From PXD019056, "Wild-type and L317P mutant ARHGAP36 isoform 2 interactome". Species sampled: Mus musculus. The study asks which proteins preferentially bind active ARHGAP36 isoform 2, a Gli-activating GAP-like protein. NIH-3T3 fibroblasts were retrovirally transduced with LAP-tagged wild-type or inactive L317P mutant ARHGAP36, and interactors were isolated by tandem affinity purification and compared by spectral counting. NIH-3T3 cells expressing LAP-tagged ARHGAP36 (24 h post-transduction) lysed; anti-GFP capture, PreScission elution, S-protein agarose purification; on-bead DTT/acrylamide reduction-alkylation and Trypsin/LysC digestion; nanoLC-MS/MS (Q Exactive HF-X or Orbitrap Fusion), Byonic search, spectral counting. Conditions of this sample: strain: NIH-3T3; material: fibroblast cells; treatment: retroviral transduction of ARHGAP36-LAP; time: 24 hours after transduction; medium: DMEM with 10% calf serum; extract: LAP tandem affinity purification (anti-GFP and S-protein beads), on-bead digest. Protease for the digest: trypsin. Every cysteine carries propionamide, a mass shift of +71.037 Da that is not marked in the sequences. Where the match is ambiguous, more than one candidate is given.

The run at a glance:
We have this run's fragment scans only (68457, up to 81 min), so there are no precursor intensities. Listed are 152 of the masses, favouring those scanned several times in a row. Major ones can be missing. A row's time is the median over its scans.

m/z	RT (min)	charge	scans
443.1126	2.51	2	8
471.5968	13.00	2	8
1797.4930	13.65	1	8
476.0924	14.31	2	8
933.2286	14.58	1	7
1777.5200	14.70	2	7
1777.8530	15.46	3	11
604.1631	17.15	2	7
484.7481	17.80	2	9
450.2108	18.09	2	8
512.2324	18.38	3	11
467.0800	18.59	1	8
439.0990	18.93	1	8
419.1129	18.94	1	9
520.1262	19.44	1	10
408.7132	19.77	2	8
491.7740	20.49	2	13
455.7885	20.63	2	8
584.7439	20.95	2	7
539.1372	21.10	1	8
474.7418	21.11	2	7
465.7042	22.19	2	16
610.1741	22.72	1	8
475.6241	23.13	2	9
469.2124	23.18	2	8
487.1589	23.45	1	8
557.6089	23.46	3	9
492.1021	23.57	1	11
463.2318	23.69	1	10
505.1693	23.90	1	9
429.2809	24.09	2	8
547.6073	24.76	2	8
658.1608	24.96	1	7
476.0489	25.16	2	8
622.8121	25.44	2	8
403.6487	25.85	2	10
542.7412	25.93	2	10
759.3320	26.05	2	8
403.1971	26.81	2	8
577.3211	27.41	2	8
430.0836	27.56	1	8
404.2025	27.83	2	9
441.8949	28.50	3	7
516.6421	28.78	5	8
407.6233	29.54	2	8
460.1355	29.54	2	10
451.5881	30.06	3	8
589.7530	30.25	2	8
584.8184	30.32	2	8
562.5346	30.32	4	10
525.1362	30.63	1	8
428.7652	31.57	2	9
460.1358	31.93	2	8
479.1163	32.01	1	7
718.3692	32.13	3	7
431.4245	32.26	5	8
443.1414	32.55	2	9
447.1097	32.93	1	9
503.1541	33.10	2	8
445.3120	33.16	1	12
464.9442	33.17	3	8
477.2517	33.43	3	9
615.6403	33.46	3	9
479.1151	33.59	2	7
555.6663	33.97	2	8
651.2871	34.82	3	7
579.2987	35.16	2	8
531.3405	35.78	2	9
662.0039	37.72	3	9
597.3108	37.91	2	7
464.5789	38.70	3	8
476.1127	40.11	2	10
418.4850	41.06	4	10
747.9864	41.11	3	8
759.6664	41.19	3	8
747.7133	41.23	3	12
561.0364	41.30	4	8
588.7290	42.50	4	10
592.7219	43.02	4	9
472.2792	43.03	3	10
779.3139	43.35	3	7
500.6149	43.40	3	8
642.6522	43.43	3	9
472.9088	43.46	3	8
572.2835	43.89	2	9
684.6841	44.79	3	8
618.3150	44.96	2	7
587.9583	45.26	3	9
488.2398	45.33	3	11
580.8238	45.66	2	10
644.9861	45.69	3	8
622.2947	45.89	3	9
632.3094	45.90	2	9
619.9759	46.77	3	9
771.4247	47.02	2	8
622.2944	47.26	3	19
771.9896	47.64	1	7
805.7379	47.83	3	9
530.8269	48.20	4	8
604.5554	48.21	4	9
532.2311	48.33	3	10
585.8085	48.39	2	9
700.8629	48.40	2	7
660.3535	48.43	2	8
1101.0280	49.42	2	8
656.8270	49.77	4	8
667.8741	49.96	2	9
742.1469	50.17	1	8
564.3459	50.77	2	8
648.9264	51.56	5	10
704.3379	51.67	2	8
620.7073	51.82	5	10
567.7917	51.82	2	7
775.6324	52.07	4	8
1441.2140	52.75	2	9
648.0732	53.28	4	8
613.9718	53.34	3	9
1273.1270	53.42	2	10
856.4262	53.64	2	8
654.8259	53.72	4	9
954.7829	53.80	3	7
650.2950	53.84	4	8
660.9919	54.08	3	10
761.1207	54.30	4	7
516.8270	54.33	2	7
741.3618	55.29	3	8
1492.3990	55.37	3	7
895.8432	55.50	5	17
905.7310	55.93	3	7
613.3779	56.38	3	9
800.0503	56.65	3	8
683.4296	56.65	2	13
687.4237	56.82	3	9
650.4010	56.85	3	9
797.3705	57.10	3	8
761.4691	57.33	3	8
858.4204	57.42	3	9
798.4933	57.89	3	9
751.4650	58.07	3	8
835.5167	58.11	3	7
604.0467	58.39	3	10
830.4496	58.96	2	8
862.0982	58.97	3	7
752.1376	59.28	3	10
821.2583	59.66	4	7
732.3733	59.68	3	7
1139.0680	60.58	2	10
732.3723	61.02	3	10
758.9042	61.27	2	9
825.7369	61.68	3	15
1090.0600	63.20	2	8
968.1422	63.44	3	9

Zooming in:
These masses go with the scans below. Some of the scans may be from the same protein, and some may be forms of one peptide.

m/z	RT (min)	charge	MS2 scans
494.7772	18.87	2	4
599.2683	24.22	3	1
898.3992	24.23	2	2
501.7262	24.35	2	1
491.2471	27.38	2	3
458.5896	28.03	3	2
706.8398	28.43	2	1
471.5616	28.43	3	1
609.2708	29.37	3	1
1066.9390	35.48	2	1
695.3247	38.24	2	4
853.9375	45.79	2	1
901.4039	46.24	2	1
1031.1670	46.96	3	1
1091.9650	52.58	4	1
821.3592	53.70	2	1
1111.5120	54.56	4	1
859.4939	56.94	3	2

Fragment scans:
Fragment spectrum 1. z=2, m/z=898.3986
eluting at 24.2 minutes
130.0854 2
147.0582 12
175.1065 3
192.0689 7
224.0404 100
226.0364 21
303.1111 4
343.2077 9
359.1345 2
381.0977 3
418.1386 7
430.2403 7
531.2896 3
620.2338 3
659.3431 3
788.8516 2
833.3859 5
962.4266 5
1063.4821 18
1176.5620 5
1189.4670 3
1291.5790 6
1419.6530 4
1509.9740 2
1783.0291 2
Marked peaks:
- y3, 343.2077
- y4, 430.2403
- y5, 531.2896
- y6, 659.3431
- y7, 833.3859
- y8, 962.4266
- y9, 1063.4821
- y10, 1176.5620
- y11, 1291.5790
- y12, 1419.6530
- b5, 620.2338
- y13-17(2+), 788.8516
- b3-18, 359.1345
- a2, 175.1065
- int. CQD, 418.1386
Top candidate: TTCQDITECQTSPAR
Confidence: very high
Next best: none
Protein: Fibulin-2 (Fbln2, P37889)

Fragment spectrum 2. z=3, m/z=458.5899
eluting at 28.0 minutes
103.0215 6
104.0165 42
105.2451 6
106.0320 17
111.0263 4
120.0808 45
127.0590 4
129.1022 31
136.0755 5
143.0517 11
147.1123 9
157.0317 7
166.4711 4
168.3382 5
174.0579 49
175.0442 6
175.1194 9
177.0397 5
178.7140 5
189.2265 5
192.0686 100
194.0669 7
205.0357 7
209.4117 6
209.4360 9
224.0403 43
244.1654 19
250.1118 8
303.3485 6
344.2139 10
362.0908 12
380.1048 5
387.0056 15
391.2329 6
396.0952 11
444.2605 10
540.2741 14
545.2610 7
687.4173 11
Marked peaks:
- y1, 147.1123
- y2, 244.1654
- y3, 391.2329
- y6, 687.4173
- y6(2+), 344.2139
- b5, 540.2741
- y1-18, 129.1022
- imm(F), 120.0808
Top candidate: KPANEFPAKFPK
Confidence: high
Next best: none
Protein: Serine/threonine-protein kinase VRK2 (Vrk2, Q8BN21)

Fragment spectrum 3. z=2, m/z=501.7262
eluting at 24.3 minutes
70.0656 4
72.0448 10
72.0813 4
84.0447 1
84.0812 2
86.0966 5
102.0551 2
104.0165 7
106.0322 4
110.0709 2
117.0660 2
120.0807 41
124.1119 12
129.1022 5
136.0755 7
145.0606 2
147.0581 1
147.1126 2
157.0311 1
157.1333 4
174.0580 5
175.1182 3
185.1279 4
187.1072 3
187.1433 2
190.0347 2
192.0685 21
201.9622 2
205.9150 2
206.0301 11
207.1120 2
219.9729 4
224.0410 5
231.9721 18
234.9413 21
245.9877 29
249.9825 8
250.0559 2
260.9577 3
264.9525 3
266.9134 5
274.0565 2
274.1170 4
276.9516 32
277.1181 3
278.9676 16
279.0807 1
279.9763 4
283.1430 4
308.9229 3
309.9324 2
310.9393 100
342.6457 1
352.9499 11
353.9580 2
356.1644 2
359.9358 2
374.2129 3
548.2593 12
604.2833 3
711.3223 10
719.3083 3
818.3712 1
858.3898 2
Marked peaks:
- y1, 175.1182
- y3, 374.2129
- y4, 548.2593
- y5, 711.3223
- y5(2+), 356.1644
- y6, 858.3898
- b2, 145.0606
- b3-18, 274.1170
- a2, 117.0660
- imm(Q-17), 84.0447
- imm(F), 120.0807
- imm(Y), 136.0755
Top candidate: GSFYCQAR
Confidence: very high
Next best: none
Protein: Fibulin-2 (Fbln2, P37889)

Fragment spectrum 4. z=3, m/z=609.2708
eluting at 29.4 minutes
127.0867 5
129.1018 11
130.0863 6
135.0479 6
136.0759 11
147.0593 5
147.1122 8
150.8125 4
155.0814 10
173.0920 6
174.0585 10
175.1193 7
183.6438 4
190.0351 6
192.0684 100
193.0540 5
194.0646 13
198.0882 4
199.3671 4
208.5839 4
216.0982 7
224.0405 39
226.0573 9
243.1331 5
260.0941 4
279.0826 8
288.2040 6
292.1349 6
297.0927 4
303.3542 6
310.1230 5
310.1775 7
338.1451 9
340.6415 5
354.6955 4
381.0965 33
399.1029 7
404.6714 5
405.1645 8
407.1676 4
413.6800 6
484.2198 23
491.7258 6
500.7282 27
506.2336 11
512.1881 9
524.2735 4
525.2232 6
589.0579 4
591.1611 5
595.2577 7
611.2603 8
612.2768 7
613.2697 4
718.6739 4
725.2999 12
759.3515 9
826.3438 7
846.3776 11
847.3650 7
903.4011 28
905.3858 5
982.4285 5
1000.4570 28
Marked peaks:
- y1, 147.1122
- y2, 310.1775
- y3, 484.2198
- y4, 612.2768
- y5, 759.3515
- y6, 846.3776
- y7, 903.4011
- y8, 1000.4570
- y8(2+), 500.7282
- b3, 338.1451
- b4, 512.1881
- b5, 611.2603
- b6, 725.2999
- b7, 826.3438
- b7(2+), 413.6800
- y1-18, 129.1018
- y1-17, 130.0863
- y4-17, 595.2577
- y8-18, 982.4285
- y8-18(2+), 491.7258
- b7-18(2+), 404.6714
- b7-17(2+), 405.1645
- b8-18, 905.3858
- b10-18(2+), 525.2232
- a2, 173.0920
- int. PG-28, 127.0867
- int. PG, 155.0814
- int. NT-18, 198.0882
- int. NT, 216.0982
- imm(Y), 136.0759
Top candidate: AEHCVNTPGSFQCYK
Confidence: very high
Next best: none
Protein: Fibulin-2 (Fbln2, P37889)

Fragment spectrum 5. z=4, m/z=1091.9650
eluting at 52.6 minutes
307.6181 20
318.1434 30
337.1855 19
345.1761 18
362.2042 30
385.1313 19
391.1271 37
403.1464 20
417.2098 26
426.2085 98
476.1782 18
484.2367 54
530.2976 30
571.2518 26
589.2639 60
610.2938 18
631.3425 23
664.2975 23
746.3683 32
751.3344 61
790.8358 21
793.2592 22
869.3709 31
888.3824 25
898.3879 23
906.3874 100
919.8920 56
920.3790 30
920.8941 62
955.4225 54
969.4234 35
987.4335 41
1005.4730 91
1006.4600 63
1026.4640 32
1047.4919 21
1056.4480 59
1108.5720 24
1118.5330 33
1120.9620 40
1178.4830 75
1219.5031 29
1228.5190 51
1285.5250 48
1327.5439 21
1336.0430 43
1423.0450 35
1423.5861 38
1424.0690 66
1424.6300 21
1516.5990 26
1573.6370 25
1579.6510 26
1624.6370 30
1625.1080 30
Marked peaks:
- y3, 362.2042
- y5, 664.2975
- y6, 751.3344
- y7, 898.3879
- y8, 955.4225
- y9, 1026.4640
- y13, 1579.6510
- y15(2+), 869.3709
- y16(2+), 919.8920
- y17(2+), 969.4234
- y18(2+), 1056.4480
- y19(2+), 1120.9620
- y20(2+), 1178.4830
- y22(2+), 1285.5250
- y23(2+), 1336.0430
- y27(2+), 1573.6370
- b5, 589.2639
- b8, 906.3874
- b9, 1005.4730
- b10, 1118.5330
- y3-17, 345.1761
- y12-18, 1424.6300
- y21-17(2+), 1219.5031
- y23-17(2+), 1327.5439
- b5-18, 571.2518
- b8-18, 888.3824
- b9-18, 987.4335
- int. PGY, 318.1434
- int. CTD, 391.1271
- int. PGYV, 417.2098
- int. PGYVLT, 631.3425
Top candidate: ALTCEPGYVLTDGECTDVDECVTGTHNCQAGFSCQNTK
Confidence: very high
Next best: none
Protein: Fibulin-2 (Fbln2, P37889)

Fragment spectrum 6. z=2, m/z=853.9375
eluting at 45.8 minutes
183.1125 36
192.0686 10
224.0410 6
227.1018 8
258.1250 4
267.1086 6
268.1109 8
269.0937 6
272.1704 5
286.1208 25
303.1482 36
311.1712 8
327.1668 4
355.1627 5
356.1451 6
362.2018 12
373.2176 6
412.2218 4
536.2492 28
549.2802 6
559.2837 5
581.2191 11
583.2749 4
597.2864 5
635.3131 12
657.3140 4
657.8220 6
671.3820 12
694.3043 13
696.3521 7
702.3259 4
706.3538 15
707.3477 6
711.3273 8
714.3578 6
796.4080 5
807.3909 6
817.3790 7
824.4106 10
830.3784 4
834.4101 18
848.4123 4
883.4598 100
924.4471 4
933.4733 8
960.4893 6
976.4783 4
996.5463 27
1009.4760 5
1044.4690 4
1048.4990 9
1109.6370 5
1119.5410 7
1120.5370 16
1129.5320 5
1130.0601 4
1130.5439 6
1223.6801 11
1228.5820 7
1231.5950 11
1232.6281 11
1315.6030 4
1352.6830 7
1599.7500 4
Marked peaks:
- y2, 272.1704
- y3, 373.2176
- y6, 671.3820
- y8, 883.4598
- y9, 996.5463
- y10, 1109.6370
- y11, 1223.6801
- b4, 355.1627
- b7, 711.3273
- b8, 824.4106
- b6-17, 581.2191
- b7-17, 694.3043
- b8-17, 807.3909
- a4, 327.1668
- int. PEE, 356.1451
- int. PEENL, 583.2749
- int. PEENLI, 696.3521
Top candidate: AGPEENLIPDAQVTPR
Confidence: very high
Next best: none
Protein: Fibulin-2 (Fbln2, P37889)

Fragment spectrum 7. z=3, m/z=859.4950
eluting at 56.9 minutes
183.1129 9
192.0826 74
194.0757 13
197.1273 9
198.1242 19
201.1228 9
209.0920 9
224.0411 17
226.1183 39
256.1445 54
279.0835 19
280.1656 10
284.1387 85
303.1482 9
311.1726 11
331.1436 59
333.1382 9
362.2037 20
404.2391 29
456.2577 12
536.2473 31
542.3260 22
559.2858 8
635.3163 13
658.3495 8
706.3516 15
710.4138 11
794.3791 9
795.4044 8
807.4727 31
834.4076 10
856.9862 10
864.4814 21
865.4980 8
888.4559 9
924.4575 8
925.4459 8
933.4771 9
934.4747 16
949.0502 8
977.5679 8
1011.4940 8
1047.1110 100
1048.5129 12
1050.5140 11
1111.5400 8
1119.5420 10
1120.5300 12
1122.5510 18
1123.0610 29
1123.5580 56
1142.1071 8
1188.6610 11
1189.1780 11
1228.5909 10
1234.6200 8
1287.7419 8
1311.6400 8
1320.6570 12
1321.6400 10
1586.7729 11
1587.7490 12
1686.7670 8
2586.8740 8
Marked peaks:
- y5, 542.3260
- y7, 710.4138
- y8, 807.4727
- y8(2+), 404.2391
- y10, 977.5679
- y20(2+), 949.0502
- y22(2+), 1047.1110
- y24(2+), 1188.6610
- b2, 201.1228
- b8, 864.4814
- b17(2+), 856.9862
- b2-18, 183.1129
- b3-18, 280.1656
Top candidate: VTPWPVALPRPTAAAALGPPAPVQAK
Confidence: high
Next best: none
Protein: Fibulin-2 (Fbln2, P37889)

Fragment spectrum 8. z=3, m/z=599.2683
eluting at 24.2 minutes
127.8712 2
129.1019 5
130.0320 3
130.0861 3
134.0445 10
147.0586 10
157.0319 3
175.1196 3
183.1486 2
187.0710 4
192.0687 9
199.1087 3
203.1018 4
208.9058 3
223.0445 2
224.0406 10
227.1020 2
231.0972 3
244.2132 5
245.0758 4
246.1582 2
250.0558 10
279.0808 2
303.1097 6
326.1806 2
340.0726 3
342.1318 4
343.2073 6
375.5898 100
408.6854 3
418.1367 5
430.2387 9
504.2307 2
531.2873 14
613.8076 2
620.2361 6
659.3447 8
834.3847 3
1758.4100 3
Same neutral mass as scan 1, at another charge and at about the same time. The peaks in common include scan 1's b5, y3, y4, y5 and y6.
Marked peaks:
- y1, 175.1196
- y2, 246.1582
- y3, 343.2073
- y4, 430.2387
- y5, 531.2873
- y6, 659.3447
- b2, 203.1018
- b5, 620.2361
- y3-17, 326.1806
- y7-17(2+), 408.6854
- int. CQD, 418.1367
Top candidate: TTCQDITECQTSPAR
Confidence: very high
Next best: none
Protein: Fibulin-2 (Fbln2, P37889)

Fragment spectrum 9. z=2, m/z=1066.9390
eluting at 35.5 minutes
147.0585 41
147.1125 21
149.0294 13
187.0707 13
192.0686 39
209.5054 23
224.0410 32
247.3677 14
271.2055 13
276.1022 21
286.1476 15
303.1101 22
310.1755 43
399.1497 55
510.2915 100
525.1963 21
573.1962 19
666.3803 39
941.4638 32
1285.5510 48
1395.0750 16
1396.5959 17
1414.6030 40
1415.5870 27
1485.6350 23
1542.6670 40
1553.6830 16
Marked peaks:
- y1, 147.1125
- y2, 310.1755
- y4, 510.2915
- y6, 666.3803
- y8, 941.4638
- y11, 1285.5510
- y12, 1414.6030
- y13, 1485.6350
- y14, 1542.6670
- b2, 187.0707
- y12-18, 1396.5959
- b4-18, 399.1497
- b5-18, 573.1962
- int. TC, 276.1022
- int. CGA, 303.1101
Top candidate: EGETCGAEDNDTCGVSLYK
Confidence: very high
Next best: none
Protein: Fibulin-2 (Fbln2, P37889)

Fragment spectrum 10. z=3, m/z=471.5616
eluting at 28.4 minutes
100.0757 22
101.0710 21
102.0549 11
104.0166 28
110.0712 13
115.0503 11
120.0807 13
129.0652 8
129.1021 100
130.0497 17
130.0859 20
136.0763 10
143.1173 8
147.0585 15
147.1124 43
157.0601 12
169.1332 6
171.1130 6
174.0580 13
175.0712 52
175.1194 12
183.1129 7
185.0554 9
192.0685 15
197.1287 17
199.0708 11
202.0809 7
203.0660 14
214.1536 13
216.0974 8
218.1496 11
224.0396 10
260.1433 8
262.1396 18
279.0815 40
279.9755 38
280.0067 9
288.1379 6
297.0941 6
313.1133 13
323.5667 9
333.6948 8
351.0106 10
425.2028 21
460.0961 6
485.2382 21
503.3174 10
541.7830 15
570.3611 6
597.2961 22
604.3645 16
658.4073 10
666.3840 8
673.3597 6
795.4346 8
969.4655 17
Marked peaks:
- y1, 147.1124
- y2, 262.1396
- y3, 425.2028
- y5, 666.3840
- y5(2+), 333.6948
- y7, 969.4655
- y7(2+), 485.2382
- y8(2+), 541.7830
- b2, 203.0660
- y1-18, 129.1021
- y1-17, 130.0859
- y9-17(2+), 597.2961
- b2-18, 185.0554
- b3-18, 313.1133
- a2, 175.0712
- imm(Q), 101.0710
- imm(E), 102.0549
- imm(Y), 136.0763
Top candidate: DSQICELKYDK
Confidence: very high
Next best: none
Protein: Mesencephalic astrocyte-derived neurotrophic factor (Manf, Q9CXI5)

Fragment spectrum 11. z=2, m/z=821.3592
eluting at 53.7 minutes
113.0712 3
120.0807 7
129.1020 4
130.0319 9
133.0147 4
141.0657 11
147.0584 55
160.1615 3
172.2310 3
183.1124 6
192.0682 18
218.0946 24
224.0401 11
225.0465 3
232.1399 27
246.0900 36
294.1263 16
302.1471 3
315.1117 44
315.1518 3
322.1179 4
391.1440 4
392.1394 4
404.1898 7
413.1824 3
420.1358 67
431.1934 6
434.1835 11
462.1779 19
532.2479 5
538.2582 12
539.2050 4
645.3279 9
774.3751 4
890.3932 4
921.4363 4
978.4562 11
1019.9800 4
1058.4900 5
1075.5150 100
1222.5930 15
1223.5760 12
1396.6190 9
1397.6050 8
Marked peaks:
- y2, 232.1399
- y4, 404.1898
- y5, 532.2479
- y6, 645.3279
- y7, 774.3751
- y8, 921.4363
- y9, 978.4562
- y10, 1075.5150
- y10(2+), 538.2582
- y11, 1222.5930
- y12, 1396.6190
- b2, 246.0900
- b3, 420.1358
- y10-17, 1058.4900
- a1, 147.0584
- a2, 218.0946
- a3, 392.1394
- int. FPG, 302.1471
- int. PGFE, 431.1934
- imm(F), 120.0807
Top candidate: CACFPGFELQGDGR
Confidence: very high
Next best: none
Protein: Fibulin-2 (Fbln2, P37889)

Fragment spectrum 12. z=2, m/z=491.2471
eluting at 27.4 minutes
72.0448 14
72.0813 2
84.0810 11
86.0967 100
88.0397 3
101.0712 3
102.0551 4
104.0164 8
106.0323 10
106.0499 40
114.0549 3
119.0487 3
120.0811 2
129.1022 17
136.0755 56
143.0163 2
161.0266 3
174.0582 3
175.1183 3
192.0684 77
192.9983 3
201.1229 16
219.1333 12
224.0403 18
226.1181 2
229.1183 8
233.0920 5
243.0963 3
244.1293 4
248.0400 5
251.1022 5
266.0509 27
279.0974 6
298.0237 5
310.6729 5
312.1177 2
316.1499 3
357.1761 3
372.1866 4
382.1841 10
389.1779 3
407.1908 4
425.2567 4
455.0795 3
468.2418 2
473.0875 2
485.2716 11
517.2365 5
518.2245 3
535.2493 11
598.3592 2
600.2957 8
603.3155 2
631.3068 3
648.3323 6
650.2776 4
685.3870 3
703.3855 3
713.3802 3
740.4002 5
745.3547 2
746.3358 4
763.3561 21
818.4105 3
Marked peaks:
- y1, 106.0499
- y2, 219.1333
- y6, 703.3855
- y7, 818.4105
- b2, 279.0974
- b3, 407.1908
- b4, 535.2493
- b5, 648.3323
- b6, 763.3561
- b6(2+), 382.1841
- y1-18, 88.0397
- y2-18, 201.1229
- y3-18, 316.1499
- y6-18, 685.3870
- b3-18, 389.1779
- b4-18, 517.2365
- b4-17, 518.2245
- b5-17, 631.3068
- b6-18, 745.3547
- b6-17, 746.3358
- a2, 251.1022
- int. ID, 229.1183
- int. DK, 244.1293
- int. QID, 357.1761
- int. DKQ, 372.1866
- int. DKQI, 485.2716
- imm(K-17), 84.0810
- imm(L/I), 86.0967
- imm(Q), 101.0712
- imm(Y), 136.0755
Top candidate: YDKQIDLS
Confidence: very high
Next best: none
Protein: Mesencephalic astrocyte-derived neurotrophic factor (Manf, Q9CXI5)

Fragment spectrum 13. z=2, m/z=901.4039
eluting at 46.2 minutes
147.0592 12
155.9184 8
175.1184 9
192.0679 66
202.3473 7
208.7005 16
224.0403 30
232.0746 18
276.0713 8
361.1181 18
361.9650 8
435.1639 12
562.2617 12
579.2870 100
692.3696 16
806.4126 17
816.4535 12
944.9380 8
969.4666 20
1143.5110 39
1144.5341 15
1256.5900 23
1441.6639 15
Marked peaks:
- y1, 175.1184
- y5, 579.2870
- y6, 692.3696
- y7, 806.4126
- y8, 969.4666
- y9, 1143.5110
- y10, 1256.5900
- y12, 1441.6639
- b2, 232.0746
- b3, 361.1181
- y5-17, 562.2617
- a1, 147.0592
Top candidate: CGEGQLCYNLPGSYR
Confidence: very high
Next best: none
Protein: Fibulin-2 (Fbln2, P37889)

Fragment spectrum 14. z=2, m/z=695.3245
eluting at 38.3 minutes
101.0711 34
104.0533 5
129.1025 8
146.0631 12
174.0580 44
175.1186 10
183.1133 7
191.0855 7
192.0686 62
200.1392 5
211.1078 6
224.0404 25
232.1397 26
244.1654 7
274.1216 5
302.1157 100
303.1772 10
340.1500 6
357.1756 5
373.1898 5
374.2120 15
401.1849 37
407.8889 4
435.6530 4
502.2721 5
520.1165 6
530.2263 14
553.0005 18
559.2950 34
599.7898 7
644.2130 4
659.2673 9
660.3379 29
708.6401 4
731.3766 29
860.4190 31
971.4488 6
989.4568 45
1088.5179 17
Marked peaks:
- y1, 175.1186
- y6, 731.3766
- y7, 860.4190
- y8, 989.4568
- b3, 302.1157
- b4, 401.1849
- b5, 530.2263
- b6, 659.2673
- y8-18, 971.4488
- a3, 274.1216
- a4, 373.1898
- imm(M), 104.0533
Top candidate: GM[+15.9949]PVEEDVGRER
Confidence: high
Next best: none
Protein: Sodium-coupled neutral amino acid transporter 7 (Slc38a7, Q8BWH0)

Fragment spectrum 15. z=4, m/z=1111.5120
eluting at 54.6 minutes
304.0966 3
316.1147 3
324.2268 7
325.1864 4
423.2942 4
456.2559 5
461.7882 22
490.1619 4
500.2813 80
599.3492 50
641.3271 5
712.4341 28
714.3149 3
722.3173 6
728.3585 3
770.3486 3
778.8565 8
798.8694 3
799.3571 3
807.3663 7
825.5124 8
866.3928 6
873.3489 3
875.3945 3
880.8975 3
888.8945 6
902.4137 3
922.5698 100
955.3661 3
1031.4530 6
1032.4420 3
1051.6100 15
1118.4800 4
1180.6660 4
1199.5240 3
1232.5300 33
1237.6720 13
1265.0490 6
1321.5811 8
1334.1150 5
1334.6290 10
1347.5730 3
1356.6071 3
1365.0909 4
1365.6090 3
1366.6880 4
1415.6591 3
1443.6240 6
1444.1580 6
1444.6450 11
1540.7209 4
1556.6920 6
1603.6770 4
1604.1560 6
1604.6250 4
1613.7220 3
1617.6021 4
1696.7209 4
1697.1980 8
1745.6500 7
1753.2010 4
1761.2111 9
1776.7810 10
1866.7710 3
Marked peaks:
- y4, 500.2813
- y5, 599.3492
- y6, 712.4341
- y7, 825.5124
- y8, 922.5698
- y8(2+), 461.7882
- y9, 1051.6100
- y10, 1180.6660
- y11, 1237.6720
- y22(2+), 1334.1150
- y23(2+), 1415.6591
- y24(2+), 1444.1580
- b4, 456.2559
- b6, 641.3271
- b7, 728.3585
- b8, 902.4137
- b9, 1031.4530
- b10, 1118.4800
- b11, 1232.5300
- b13, 1443.6240
- b13(2+), 722.3173
- b14, 1556.6920
- b14(2+), 778.8565
- b15, 1613.7220
- b15(2+), 807.3663
- b16, 1776.7810
- b16(2+), 888.8945
- b21(2+), 1199.5240
- b22(2+), 1265.0490
- b23(2+), 1321.5811
- b24(2+), 1365.0909
- b27(2+), 1603.6770
- b29(2+), 1696.7209
- b30(2+), 1761.2111
- b14-17(2+), 770.3486
- b15-17(2+), 798.8694
- b24-17(2+), 1356.6071
- int. CE, 304.0966
- int. EGE, 316.1147
- int. PLI, 324.2268
- int. PNL, 325.1864
- int. PLIV, 423.2942
Top candidate: VRAEGQSCESNPNLGYPCNHVMLSCCEGEEPLIVPEVR
Confidence: very high
Next best: none
Protein: Fibulin-2 (Fbln2, P37889)

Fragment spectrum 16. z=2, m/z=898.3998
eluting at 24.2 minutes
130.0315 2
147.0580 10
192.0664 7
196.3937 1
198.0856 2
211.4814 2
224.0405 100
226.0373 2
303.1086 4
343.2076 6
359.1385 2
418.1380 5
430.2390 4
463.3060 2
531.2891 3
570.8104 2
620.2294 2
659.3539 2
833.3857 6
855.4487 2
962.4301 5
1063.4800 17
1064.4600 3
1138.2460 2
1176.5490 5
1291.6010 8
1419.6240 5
Same neutral mass as scan 8, in a different charge state and at about the same time. The peaks in common include that scan's b5, y3, y4, y5 and y6.
Marked peaks:
- y3, 343.2076
- y4, 430.2390
- y5, 531.2891
- y6, 659.3539
- y7, 833.3857
- y8, 962.4301
- y9, 1063.4800
- y10, 1176.5490
- y11, 1291.6010
- b5, 620.2294
- b3-18, 359.1385
- int. CQD, 418.1380
Top candidate: TTCQDITECQTSPAR
Confidence: very high
Next best: none
Protein: Fibulin-2 (Fbln2, P37889)

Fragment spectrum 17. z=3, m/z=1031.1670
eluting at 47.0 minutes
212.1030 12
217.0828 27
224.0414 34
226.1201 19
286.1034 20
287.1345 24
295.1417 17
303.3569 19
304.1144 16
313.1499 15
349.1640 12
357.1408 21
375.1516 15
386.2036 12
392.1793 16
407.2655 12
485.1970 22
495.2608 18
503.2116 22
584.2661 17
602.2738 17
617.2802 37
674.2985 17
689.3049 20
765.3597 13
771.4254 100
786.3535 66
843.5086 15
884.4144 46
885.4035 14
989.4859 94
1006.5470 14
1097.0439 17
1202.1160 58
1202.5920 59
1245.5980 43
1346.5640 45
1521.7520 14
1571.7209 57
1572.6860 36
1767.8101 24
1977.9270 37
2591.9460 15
Marked peaks:
- y2, 349.1640
- y5, 617.2802
- y13, 1571.7209
- y15, 1767.8101
- y15(2+), 884.4144
- y17, 1977.9270
- y17(2+), 989.4859
- y21(2+), 1202.1160
- y22(2+), 1245.5980
- b2, 217.0828
- b3, 304.1144
- b4, 375.1516
- b5, 503.2116
- b6, 602.2738
- b7, 689.3049
- b8, 786.3535
- b3-18, 286.1034
- b4-18, 357.1408
- b5-18, 485.1970
- b6-18, 584.2661
- int. PN, 212.1030
- int. PQ, 226.1201
- int. SAQ, 287.1345
- int. PNT-18, 295.1417
- int. PNT, 313.1499
- int. SAQV, 386.2036
- int. PLPV, 407.2655
Top candidate: SESAQVSPNTIPLPVPQPNTCKDNGPCR
Confidence: high
Next best: none
Protein: Fibulin-2 (Fbln2, P37889)

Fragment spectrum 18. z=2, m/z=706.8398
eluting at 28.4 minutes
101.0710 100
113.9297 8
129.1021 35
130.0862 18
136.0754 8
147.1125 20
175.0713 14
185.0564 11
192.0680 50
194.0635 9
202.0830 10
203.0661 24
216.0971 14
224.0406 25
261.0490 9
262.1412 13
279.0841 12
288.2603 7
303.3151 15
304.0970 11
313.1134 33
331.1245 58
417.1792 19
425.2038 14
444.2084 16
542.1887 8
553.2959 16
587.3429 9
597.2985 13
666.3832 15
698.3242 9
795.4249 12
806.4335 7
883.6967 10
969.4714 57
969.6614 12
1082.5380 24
The same neutral mass as scan 10, in a different charge state and at about the same time. Shared peaks include that scan's b2, y1, y2, y3, y5 and y7.
Marked peaks:
- y1, 147.1125
- y2, 262.1412
- y3, 425.2038
- y4, 553.2959
- y5, 666.3832
- y6, 795.4249
- y7, 969.4714
- b2, 203.0661
- b3, 331.1245
- b4, 444.2084
- y1-18, 129.1021
- y1-17, 130.0862
- y9-17(2+), 597.2985
- b2-18, 185.0564
- b3-18, 313.1134
- a2, 175.0713
- p-17(2+), 698.3242
- int. SQ, 216.0971
- int. CE, 304.0970
- int. ICE, 417.1792
- imm(Q), 101.0710
- imm(Y), 136.0754
Top candidate: DSQICELKYDK
Confidence: very high
Next best: none
Protein: Mesencephalic astrocyte-derived neurotrophic factor (Manf, Q9CXI5)

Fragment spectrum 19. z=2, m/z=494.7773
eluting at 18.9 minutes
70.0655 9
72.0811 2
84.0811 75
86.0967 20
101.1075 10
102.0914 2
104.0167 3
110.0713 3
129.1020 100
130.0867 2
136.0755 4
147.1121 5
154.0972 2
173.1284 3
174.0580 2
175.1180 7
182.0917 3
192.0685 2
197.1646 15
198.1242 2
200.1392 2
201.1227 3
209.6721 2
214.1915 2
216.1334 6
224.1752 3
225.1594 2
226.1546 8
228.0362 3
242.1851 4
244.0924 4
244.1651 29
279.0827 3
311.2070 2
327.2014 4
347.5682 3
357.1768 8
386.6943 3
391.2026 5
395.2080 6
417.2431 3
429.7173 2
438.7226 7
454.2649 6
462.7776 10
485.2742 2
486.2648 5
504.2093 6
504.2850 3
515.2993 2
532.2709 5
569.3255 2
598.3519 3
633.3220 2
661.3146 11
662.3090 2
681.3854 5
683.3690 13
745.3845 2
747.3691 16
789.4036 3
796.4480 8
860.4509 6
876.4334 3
Marked peaks:
- y1, 147.1121
- y2, 244.1651
- y3, 391.2026
- y4, 504.2850
- y5, 633.3220
- y6, 747.3691
- y7, 860.4509
- b2, 242.1851
- b4, 485.2742
- b5, 598.3519
- b6, 745.3845
- y1-18, 129.1020
- y1-17, 130.0867
- y2-18, 226.1546
- y3-64, 327.2014
- y5-64, 569.3255
- y6-64, 683.3690
- y7-64, 796.4480
- b2-18, 224.1752
- b2-17, 225.1594
- b6-64, 681.3854
- a1, 101.1075
- a2, 214.1915
- p-64(2+), 462.7776
- p-17(2+), 486.2648
- int. INE, 357.1768
- int. NELM[+15.9949], 504.2093
- imm(P), 70.0655
- imm(K-17), 84.0811
- imm(L/I), 86.0967
Top candidate: KINELM[+15.9949]PK
Confidence: very high
Next best: none
Protein: Mesencephalic astrocyte-derived neurotrophic factor (Manf, Q9CXI5)

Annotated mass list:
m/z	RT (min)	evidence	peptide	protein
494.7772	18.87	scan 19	KINELM[+15.9949]PK	Manf
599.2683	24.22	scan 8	TTCQDITECQTSPAR	Fbln2
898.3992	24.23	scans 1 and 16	TTCQDITECQTSPAR	Fbln2
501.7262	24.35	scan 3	GSFYCQAR	Fbln2
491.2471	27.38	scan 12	YDKQIDLS	Manf
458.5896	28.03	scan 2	KPANEFPAKFPK	Vrk2
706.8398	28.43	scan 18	DSQICELKYDK	Manf
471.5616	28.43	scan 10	DSQICELKYDK	Manf
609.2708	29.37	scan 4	AEHCVNTPGSFQCYK	Fbln2
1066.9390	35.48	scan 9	EGETCGAEDNDTCGVSLYK	Fbln2
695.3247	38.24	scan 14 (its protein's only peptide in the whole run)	GM[+15.9949]PVEEDVGRER	Slc38a7 (rests on one peptide)
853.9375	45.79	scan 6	AGPEENLIPDAQVTPR	Fbln2
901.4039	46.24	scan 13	CGEGQLCYNLPGSYR	Fbln2
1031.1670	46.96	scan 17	SESAQVSPNTIPLPVPQPNTCKDNGPCR	Fbln2
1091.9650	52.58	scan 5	ALTCEPGYVLTDGECTDVDECVTGTHNCQAGFSCQNTK	Fbln2
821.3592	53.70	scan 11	CACFPGFELQGDGR	Fbln2
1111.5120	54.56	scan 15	VRAEGQSCESNPNLGYPCNHVMLSCCEGEEPLIVPEVR	Fbln2
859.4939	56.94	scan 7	VTPWPVALPRPTAAAALGPPAPVQAK	Fbln2

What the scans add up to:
- Scans 1, 3, 4, 5, 6, 7, 8, 9, 11, 13, 15, 16 and 17: 11 peptides of Fibulin-2 (Fbln2, P37889). These scans cover residues 238-263, 320-335, 488-506, 518-555, 619-632, 653-680, 770-830, 906-920 and 1108-1122 of its 1221 residues.
- Scans 10, 12, 18 and 19: 3 peptides of Mesencephalic astrocyte-derived neurotrophic factor (Manf, Q9CXI5). These scans cover residues 110-125 and 160-167 of its 179 residues.